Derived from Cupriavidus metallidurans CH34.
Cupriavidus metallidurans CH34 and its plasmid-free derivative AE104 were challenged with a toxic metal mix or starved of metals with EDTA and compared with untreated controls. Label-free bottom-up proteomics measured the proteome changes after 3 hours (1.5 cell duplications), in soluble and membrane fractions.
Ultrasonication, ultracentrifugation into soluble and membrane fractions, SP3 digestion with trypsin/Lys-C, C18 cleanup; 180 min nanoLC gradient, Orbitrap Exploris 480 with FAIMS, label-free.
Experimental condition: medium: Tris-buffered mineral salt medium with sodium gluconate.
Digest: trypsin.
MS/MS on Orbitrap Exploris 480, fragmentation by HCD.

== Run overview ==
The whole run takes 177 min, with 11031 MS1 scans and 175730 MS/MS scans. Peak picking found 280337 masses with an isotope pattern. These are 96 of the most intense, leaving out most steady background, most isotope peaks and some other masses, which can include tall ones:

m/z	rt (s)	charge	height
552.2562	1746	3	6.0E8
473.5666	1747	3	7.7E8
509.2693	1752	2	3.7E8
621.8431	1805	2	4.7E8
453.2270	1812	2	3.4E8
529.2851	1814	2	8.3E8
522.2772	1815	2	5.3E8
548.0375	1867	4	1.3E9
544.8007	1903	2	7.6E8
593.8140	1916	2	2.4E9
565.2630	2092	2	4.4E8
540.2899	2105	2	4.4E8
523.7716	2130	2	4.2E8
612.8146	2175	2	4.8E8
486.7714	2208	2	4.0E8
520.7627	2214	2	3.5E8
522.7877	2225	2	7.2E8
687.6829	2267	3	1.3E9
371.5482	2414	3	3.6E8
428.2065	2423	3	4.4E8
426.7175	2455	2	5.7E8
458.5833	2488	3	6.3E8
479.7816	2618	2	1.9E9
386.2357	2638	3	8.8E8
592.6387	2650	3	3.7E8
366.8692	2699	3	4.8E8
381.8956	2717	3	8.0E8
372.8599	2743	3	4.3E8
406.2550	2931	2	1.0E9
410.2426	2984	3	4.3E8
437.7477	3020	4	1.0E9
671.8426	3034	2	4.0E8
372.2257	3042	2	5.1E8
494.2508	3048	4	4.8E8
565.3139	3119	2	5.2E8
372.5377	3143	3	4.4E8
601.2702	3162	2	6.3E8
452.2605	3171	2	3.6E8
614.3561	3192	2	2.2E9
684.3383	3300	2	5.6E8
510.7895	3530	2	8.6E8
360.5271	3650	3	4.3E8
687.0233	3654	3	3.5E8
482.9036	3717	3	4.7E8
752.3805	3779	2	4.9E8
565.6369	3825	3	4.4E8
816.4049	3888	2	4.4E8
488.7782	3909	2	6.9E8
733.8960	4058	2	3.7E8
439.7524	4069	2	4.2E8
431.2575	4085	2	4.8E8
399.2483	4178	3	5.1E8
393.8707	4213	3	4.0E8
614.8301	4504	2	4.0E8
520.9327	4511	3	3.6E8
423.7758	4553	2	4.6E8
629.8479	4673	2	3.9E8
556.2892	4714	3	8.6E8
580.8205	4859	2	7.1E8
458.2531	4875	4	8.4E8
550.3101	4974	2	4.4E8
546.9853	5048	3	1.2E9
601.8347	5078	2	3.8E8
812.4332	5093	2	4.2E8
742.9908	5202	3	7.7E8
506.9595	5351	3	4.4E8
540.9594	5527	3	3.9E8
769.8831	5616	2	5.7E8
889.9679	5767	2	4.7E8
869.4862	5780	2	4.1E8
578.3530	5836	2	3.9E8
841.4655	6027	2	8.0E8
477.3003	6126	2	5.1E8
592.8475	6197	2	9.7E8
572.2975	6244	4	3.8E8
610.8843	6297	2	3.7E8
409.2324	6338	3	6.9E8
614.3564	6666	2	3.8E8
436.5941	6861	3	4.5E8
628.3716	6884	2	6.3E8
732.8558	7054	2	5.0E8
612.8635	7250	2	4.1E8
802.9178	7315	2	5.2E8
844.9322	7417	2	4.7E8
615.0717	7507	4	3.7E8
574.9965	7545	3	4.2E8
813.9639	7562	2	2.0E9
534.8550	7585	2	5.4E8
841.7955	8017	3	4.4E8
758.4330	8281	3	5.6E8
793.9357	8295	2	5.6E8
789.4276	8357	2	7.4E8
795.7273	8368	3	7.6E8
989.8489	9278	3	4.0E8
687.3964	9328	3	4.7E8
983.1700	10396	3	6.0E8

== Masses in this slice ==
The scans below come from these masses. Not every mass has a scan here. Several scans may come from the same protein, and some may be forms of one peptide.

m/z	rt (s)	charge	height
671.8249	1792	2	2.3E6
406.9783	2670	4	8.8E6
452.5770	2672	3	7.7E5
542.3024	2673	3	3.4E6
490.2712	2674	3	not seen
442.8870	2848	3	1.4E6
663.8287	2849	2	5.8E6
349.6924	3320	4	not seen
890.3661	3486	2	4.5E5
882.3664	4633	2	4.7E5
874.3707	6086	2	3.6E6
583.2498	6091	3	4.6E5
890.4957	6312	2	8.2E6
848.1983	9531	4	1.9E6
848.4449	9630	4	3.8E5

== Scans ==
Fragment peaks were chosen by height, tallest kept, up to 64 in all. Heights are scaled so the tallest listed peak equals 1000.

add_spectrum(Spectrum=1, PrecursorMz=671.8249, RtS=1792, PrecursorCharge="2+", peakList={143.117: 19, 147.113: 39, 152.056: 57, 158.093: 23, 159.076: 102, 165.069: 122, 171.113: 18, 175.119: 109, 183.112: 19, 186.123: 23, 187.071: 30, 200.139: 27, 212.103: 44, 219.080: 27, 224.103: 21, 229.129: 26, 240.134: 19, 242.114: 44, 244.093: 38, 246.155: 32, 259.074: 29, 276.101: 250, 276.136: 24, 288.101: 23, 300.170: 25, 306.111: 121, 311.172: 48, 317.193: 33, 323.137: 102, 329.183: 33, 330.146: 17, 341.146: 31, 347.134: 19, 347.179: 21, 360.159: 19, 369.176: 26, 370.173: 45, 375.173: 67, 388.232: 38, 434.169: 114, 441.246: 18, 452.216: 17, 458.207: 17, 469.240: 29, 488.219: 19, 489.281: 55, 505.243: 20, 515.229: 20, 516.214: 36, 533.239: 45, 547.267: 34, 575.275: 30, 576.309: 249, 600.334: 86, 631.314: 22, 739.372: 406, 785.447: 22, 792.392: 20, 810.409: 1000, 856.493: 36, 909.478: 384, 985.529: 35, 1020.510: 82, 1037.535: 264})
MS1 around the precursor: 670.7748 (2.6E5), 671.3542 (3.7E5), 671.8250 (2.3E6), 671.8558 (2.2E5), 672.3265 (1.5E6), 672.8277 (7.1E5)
Candidate peptides:
1. SAM[Oxidation]QVAYSTAAAR: 99%
Protein: Peptidase M48, Ste24p (yggG, Q1LJF4)
Fragment ions: 810.41 [y8], 739.37 [y7], 909.48 [y9], 1037.54 [y10], 276.10 [int. M[Oxidation]Q], 576.31 [y6], 306.11 [b3], 434.17 [b4], 175.12 [y1], 159.08 [b2], 1020.51 [y10-NH3], 489.28 [y5], 370.17 [b4-CH4SO], 533.24 [b5], 242.11 [b3-CH4SO], 388.23 [y4], 516.21 [b5-NH3], 317.19 [y3], 246.16 [y2], 469.24 [b5-CH4SO], 219.08 [int. AM[Oxidation]], 229.13 [y2-NH3], 300.17 [y3-NH3], 158.09 [y1-NH3], 288.10 [b3-H2O], 515.23 [b5-H2O], 505.24 [a5], 792.39 [y8-H2O], 143.12 [int. VA-CO], 171.11 [int. VA]

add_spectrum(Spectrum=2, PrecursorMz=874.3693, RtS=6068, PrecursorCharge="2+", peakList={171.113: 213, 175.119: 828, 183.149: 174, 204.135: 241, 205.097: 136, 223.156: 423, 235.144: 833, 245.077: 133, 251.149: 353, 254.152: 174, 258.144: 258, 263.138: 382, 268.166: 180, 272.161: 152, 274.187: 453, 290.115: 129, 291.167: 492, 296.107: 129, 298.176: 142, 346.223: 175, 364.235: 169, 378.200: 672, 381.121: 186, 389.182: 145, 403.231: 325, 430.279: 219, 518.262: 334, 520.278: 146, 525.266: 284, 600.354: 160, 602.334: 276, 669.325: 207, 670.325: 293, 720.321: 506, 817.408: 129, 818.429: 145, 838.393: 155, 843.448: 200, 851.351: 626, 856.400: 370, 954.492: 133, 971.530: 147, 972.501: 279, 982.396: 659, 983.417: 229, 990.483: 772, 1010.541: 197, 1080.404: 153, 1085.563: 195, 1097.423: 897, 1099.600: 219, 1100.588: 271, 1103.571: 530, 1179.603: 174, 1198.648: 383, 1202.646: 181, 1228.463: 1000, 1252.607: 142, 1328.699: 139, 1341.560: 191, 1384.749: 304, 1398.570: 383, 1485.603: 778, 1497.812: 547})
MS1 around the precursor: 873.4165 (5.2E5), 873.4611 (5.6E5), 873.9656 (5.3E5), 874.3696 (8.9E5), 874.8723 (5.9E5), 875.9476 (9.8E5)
Candidate peptides:
1. VYSGLMDMMSDDEVR: 99%
Protein: Peptidase M48, Ste24p (yggG, Q1LJF4)
Fragment ions: 1228.46 [y10], 1097.42 [y9], 235.14 [a2], 175.12 [y1], 1485.60 [y13], 982.40 [y8], 851.35 [y7], 720.32 [y6], 274.19 [y2], 1398.57 [y12], 263.14 [b2], 518.26 [y4], 403.23 [y3], 258.14 [int. SGL], 171.11 [int. GL], 1341.56 [y11], 1080.40 [y9-NH3], 520.28 [b5], 389.18 [b4-H2O], 245.08 [int. DE]

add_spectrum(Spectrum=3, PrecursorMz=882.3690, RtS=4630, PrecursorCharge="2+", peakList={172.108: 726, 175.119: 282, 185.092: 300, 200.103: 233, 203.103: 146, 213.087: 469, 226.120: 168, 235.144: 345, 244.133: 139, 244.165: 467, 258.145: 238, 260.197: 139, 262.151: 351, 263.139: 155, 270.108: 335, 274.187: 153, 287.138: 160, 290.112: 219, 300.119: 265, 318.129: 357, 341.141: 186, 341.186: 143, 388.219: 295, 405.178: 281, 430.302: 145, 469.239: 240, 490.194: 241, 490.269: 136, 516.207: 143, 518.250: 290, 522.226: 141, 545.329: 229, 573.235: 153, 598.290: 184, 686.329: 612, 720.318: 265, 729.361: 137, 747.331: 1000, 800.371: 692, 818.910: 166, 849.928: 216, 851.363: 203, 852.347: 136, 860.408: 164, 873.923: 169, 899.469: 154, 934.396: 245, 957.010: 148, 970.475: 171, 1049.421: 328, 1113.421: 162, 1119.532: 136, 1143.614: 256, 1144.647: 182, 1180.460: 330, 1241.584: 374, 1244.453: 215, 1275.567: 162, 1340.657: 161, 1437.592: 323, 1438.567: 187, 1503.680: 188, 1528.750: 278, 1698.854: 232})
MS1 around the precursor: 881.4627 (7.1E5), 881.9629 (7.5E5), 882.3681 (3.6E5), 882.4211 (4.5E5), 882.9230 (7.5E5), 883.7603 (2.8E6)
Relative to scan 2, this peptide measures about 16.00 Da heavier. Shared peaks include that scan's b2, y1, y2, y6 and y7. Shifted by that mass: that scan's y9 to 1113.42, y10 to 1244.45.
Candidate peptides:
1. VYSGLMDM[Oxidation]MSDDEVR: 80%
Protein: Peptidase M48, Ste24p (yggG, Q1LJF4), if the peptide is right
Fragment ions: 235.14 [a2], 1180.46 [y10-CH4SO], 1049.42 [y9-CH4SO], 1437.59 [y13-CH4SO], 175.12 [y1], 720.32 [y6], 934.40 [y8-CH4SO], 1244.45 [y10], 851.36 [y7], 1113.42 [y9], 263.14 [b2], 274.19 [y2]

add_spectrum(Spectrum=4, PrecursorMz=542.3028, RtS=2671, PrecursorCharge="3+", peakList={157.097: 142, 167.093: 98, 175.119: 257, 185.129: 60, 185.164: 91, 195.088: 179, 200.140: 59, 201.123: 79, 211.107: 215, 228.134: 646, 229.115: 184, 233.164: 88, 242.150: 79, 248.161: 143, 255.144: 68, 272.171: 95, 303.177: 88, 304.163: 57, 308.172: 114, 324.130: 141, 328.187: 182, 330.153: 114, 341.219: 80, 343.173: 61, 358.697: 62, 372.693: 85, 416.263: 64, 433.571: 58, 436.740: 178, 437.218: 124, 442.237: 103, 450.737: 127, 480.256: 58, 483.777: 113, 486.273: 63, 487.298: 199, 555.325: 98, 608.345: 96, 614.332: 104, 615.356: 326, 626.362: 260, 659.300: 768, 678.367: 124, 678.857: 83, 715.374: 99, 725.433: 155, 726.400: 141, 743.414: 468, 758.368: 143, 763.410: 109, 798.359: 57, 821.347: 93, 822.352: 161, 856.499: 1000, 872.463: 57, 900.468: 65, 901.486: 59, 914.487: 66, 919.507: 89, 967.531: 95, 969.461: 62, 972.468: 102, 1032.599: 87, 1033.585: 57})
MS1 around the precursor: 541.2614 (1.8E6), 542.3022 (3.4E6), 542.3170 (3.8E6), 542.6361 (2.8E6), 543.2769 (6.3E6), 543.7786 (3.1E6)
Candidate peptides:
1. GVLGHEIGHVALGHTK: 99%
Protein: Peptidase M48, Ste24p (yggG, Q1LJF4)
Fragment ions: 626.36 [y6], 725.43 [y7], 248.16 [y2], 157.10 [b2], 726.40 [y14-NH3++], 450.74 [b9++], 678.37 [y13++], 763.41 [b8], 442.24 [y4], 555.33 [y5], 608.35 [y6-H2O], 919.51 [y9], 1032.60 [y10], 900.47 [b9], 901.49 [y9-H2O]
Likely co-fragmented peptide: VQLQQALQR/2 at m/z 542.32, with 175.12 [y1], 228.13 [b2], 303.18 [y2], 341.22 [b3], 416.26 [y3], 487.30 [y4], 615.36 [y5], 743.41 [y6], 856.50 [y7]

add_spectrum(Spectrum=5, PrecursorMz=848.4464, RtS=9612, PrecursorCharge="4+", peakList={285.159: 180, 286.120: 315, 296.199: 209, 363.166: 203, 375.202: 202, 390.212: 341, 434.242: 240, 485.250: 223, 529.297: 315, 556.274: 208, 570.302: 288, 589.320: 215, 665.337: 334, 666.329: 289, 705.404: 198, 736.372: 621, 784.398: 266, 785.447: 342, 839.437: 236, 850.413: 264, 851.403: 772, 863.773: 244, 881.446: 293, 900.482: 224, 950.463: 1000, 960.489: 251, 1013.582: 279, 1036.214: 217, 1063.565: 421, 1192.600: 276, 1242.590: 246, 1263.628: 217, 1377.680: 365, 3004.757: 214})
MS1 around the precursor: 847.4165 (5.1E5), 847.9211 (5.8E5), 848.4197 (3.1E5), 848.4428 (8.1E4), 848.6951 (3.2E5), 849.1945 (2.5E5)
Candidate peptides:
1. GLLGSTGNATLTALSSSQLGALGEQLVN[Deamidated]AQFSQR: 60%
Protein: Peptidase M48, Ste24p (yggG, Q1LJF4), if the peptide is right
Fragment ions: 950.46 [y8], 851.40 [y7], 736.37 [y6], 1063.57 [y9], 1377.68 [y12], 390.21 [y3], 665.34 [y5], 529.30 [b6], 363.17 [int. QFS]

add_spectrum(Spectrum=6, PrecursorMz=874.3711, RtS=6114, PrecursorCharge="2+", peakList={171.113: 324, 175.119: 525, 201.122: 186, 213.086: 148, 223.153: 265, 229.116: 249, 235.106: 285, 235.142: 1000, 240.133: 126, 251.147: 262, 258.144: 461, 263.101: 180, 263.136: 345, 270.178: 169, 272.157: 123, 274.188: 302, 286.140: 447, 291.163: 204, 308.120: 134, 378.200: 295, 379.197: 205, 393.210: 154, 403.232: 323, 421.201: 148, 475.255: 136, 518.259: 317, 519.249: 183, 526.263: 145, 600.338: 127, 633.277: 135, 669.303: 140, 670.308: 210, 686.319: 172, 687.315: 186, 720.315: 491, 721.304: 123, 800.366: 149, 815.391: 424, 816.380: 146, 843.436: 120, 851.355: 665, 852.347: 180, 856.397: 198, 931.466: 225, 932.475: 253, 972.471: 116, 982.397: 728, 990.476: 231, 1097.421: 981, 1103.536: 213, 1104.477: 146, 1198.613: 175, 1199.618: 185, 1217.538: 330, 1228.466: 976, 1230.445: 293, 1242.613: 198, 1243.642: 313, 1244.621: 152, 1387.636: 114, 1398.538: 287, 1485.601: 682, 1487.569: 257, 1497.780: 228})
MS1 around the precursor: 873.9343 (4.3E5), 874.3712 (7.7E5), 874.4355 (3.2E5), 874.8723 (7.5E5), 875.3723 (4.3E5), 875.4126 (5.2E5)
The same precursor as scan 2. The peaks in common include that scan's y3, y4, y6, y7, y8, y9, y10 and y13.
Candidate peptides:
1. VYSGLMDMMSDDEVR: 99%
Protein: Peptidase M48, Ste24p (yggG, Q1LJF4)
Fragment ions: 235.14 [a2], 1097.42 [y9], 1228.47 [y10], 982.40 [y8], 1485.60 [y13], 851.36 [y7], 175.12 [y1], 720.32 [y6], 258.14 [int. SGL], 263.14 [b2], 171.11 [int. GL], 403.23 [y3], 518.26 [y4], 274.19 [y2], 229.12 [int. EV], 201.12 [int. EV-CO], 633.28 [y5], 240.13 [int. SGL-H2O]

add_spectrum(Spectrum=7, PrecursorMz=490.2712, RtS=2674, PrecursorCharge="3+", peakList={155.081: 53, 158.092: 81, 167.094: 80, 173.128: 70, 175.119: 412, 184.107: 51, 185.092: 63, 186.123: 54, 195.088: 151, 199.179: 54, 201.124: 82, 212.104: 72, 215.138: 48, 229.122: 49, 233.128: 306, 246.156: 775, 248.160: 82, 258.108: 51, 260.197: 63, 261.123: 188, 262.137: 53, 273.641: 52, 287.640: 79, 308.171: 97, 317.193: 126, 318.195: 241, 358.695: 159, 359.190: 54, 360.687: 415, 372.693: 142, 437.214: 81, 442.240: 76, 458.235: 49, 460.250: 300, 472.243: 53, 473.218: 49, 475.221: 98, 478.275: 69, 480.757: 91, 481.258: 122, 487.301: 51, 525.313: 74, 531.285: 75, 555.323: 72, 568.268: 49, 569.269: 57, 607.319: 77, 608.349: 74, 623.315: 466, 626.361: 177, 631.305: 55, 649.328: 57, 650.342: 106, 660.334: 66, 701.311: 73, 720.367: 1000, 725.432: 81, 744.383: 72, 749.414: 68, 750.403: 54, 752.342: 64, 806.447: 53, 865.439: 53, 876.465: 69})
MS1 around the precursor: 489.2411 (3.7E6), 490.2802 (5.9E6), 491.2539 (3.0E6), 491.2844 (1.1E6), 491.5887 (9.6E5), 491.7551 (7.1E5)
Compared with scan 4, the neutral mass is about 156.09 Da lighter. Shared peaks include scan 4's y2, y4, y5, y6 and y7. Moved by the same mass, divided by the ion's charge: that scan's b8 to 607.32 (b6 here), b9 to 744.38 (b7 here), b9++ to 372.69 (b7++ here).
Candidate peptides:
1. LGHEIGHVALGHTK: 90%
Protein: Peptidase M48, Ste24p (yggG, Q1LJF4)
Fragment ions: 626.36 [y6], 372.69 [b7++], 308.17 [b3], 248.16 [y2], 725.43 [y7], 437.21 [b4], 607.32 [b6], 442.24 [y4], 608.35 [y6-H2O], 555.32 [y5], 744.38 [b7], 184.11 [y3-H2O++]

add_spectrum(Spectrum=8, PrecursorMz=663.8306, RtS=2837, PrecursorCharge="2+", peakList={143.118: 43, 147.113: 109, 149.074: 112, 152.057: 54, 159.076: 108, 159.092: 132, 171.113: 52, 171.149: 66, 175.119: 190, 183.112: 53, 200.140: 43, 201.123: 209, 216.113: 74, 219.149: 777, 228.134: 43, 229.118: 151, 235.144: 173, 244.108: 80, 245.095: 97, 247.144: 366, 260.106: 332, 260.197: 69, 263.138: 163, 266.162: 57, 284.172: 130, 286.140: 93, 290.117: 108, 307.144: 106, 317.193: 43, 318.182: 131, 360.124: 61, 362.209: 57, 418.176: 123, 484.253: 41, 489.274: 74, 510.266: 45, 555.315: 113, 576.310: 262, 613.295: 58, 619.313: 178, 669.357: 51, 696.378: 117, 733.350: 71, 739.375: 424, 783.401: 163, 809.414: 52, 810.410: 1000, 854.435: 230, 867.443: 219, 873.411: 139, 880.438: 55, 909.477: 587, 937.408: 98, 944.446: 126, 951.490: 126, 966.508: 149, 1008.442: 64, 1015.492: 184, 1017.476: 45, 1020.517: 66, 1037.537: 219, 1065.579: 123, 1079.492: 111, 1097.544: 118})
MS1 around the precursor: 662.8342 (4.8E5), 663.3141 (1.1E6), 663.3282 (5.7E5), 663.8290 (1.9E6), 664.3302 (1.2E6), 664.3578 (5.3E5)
Compared with scan 1, the neutral mass is about 15.99 Da lighter. Shared peaks include that scan's y1, y3, y5, y6, y7, y8, y9 and y10. Moved by the same mass: that scan's b3 to 290.12, b4 to 418.18.
Candidate peptides:
1. SAMQVAYSTAAAR: 90%
Protein: Peptidase M48, Ste24p (yggG, Q1LJF4)
Fragment ions: 810.41 [y8], 909.48 [y9], 739.38 [y7], 576.31 [y6], 1037.54 [y10], 175.12 [y1], 418.18 [b4], 290.12 [b3], 159.08 [b2], 489.27 [y5], 1020.52 [y10-NH3], 510.27 [y10-H2O++], 317.19 [y3]
Likely co-fragmented peptide: FVAAGM[Oxidation]NPM[Oxidation]DLK/2 at m/z 663.31, with 147.11 [y1], 247.14 [b2], 260.20 [y2], 318.18 [b3], 619.31 [y5], 733.35 [y6], 937.41 [y8], 1008.44 [y9], 1079.49 [y10]

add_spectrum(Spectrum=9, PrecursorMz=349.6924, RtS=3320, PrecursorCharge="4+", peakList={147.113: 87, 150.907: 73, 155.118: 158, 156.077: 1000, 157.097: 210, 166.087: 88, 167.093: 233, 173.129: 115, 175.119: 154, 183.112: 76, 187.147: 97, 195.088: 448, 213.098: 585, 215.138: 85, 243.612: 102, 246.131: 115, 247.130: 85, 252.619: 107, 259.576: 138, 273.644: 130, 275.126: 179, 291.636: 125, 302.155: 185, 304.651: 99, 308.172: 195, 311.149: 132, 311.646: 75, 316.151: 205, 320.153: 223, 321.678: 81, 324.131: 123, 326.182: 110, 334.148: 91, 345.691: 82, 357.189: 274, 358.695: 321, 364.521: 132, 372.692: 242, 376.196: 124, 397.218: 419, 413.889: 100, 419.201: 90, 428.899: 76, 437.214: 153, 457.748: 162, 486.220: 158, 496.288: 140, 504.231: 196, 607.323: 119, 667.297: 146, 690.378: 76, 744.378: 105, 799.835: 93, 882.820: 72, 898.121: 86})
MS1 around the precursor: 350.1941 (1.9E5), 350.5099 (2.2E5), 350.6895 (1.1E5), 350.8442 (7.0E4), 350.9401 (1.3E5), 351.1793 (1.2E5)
Relative to scan 4, this peptide measures about 229.15 Da lighter. Recurring here: that scan's b2. Shifted by that mass: scan 4's y5 to 326.18 (y3 here), y6 to 397.22 (y4 here), y7 to 496.29 (y5 here).
Candidate peptides:
1. GVLGHEIGHVALGH: 99%
Protein: Peptidase M48, Ste24p (yggG, Q1LJF4)
Fragment ions: 156.08 [y1], 213.10 [y2], 195.09 [y2-H2O], 397.22 [y4], 357.19 [y10+++], 157.10 [b2], 308.17 [y3-H2O], 457.75 [y9-H2O++], 437.21 [int. LGHE], 496.29 [y5], 376.20 [y11+++], 324.13 [int. GHE], 326.18 [y3], 413.89 [y12+++], 345.69 [y7++]

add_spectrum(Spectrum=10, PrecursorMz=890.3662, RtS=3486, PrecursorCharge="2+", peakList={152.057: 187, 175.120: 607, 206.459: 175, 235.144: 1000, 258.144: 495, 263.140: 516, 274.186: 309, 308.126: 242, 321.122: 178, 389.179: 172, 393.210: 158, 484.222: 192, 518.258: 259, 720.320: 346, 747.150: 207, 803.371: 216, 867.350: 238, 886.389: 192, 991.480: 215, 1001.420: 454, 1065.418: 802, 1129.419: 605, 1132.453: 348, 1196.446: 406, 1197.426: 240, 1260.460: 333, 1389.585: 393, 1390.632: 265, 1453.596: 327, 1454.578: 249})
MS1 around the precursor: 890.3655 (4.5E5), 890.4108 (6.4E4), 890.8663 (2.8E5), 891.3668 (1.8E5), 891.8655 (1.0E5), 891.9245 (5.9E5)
Against scan 6, the neutral mass is about 31.99 Da heavier. Recurring here: that scan's b2, y1, y2, y4 and y6. Shifted by that mass: scan 6's y9 to 1129.42, y10 to 1260.46.
Candidate peptides:
1. VYSGLMDM[Oxidation]M[Oxidation]SDDEVR: 98%
Protein: Peptidase M48, Ste24p (yggG, Q1LJF4)
Fragment ions: 235.14 [a2], 1065.42 [y9-CH4SO], 175.12 [y1], 1129.42 [y9], 263.14 [b2], 258.14 [int. SGL], 720.32 [y6], 1260.46 [y10], 1453.60 [y13-CH4SO], 274.19 [y2], 518.26 [y4], 308.13 [int. YSG], 867.35 [y7], 389.18 [b4-H2O]

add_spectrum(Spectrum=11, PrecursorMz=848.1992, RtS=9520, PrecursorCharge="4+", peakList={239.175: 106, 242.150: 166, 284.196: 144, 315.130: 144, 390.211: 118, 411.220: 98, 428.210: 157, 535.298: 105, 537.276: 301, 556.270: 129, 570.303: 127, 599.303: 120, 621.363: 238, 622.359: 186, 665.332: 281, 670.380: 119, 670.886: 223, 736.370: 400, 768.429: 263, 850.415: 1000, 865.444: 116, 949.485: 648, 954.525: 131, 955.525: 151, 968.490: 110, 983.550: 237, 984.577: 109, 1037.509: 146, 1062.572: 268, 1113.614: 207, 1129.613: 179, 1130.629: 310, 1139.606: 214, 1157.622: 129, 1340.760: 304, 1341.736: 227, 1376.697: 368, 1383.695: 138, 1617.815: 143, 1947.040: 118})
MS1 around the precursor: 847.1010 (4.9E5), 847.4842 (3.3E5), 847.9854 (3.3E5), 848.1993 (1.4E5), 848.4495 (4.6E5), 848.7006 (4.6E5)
Candidate peptides:
1. GLLGSTGNATLTALSSSQLGALGEQLVNAQFSQR: 90%
Protein: Peptidase M48, Ste24p (yggG, Q1LJF4)
Fragment ions: 850.42 [y7], 949.49 [y8], 736.37 [y6], 1376.70 [y12], 537.28 [y4], 665.33 [y5], 1062.57 [y9], 1139.61 [b13-H2O], 1129.61 [a13], 242.15 [int. QL], 428.21 [int. LGEQ], 315.13 [int. GEQ], 284.20 [b3], 1617.82 [y15], 1157.62 [b13], 390.21 [y3], 968.49 [b11-NH3]

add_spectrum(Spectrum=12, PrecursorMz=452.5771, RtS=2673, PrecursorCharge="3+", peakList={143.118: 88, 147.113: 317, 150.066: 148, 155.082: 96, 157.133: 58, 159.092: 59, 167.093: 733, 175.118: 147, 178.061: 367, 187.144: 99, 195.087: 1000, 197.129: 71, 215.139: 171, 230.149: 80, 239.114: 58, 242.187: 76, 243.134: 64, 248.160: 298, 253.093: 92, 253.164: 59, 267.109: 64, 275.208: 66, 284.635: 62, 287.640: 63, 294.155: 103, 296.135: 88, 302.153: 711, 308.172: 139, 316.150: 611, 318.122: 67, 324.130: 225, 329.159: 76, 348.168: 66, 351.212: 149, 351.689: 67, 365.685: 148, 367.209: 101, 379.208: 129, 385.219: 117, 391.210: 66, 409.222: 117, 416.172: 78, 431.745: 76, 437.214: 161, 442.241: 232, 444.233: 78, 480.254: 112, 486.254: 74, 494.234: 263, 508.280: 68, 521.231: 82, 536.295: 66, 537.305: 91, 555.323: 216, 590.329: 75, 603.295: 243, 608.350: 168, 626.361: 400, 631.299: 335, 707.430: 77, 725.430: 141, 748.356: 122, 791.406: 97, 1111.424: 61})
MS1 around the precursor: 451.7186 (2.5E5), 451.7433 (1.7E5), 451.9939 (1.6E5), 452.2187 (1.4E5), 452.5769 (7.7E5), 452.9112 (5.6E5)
Relative to scan 7, the neutral mass is about 113.08 Da lighter. The peaks in common include that scan's y2, y4, y5, y6 and y7. Shifted by that mass, divided by the ion's charge: scan 7's b3 to 195.09 (b2 here), b4 to 324.13 (b3 here), b6 to 494.23 (b5 here), b7 to 631.30 (b6 here), b7++ to 316.15 (b6++ here).
Candidate peptides:
1. GHEIGHVALGHTK: 99%
Protein: Peptidase M48, Ste24p (yggG, Q1LJF4)
Fragment ions: 195.09 [b2], 167.09 [a2], 316.15 [b6++], 626.36 [y6], 631.30 [b6], 147.11 [y1], 248.16 [y2], 494.23 [b5], 603.30 [a6], 442.24 [y4], 324.13 [b3], 555.32 [y5], 215.14 [int. EI-CO], 608.35 [y6-H2O], 437.21 [b4], 365.69 [b7++], 725.43 [y7], 308.17 [int. IGH], 379.21 [int. ALGH], 385.22 [y3], 409.22 [a4], 294.16 [int. GHV], 367.21 [y3-H2O], 296.14 [a3], 230.15 [y2-H2O], 431.75 [y8++], 486.25 [b10++], 243.13 [int. EI], 267.11 [int. HE], 239.11 [int. HT]

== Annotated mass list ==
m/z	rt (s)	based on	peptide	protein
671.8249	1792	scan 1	SAM[Oxidation]QVAYSTAAAR	yggG
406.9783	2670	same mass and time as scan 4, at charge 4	GVLGHEIGHVALGHTK	yggG
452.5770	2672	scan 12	GHEIGHVALGHTK	yggG
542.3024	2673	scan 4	GVLGHEIGHVALGHTK	yggG
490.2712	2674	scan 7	LGHEIGHVALGHTK	yggG
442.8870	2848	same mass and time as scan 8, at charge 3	SAMQVAYSTAAAR	yggG
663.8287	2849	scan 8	SAMQVAYSTAAAR	yggG
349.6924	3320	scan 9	GVLGHEIGHVALGH	yggG
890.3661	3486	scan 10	VYSGLMDM[Oxidation]M[Oxidation]SDDEVR	yggG
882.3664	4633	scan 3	VYSGLMDM[Oxidation]MSDDEVR (uncertain)	yggG, if the peptide is right
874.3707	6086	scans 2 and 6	VYSGLMDMMSDDEVR	yggG
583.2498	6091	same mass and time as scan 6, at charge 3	VYSGLMDMMSDDEVR	yggG
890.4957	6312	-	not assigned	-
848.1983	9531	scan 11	GLLGSTGNATLTALSSSQLGALGEQLVNAQFSQR	yggG
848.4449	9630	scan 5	GLLGSTGNATLTALSSSQLGALGEQLVN[Deamidated]AQFSQR (uncertain)	yggG, if the peptide is right

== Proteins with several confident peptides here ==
- Scans 1, 2, 4, 6, 7, 8, 9, 10, 11 and 12: 7 peptides of Peptidase M48, Ste24p (yggG, Q1LJF4). These scans cover residues 110-187 of its 249 residues. Scans 3 and 5 may belong here too.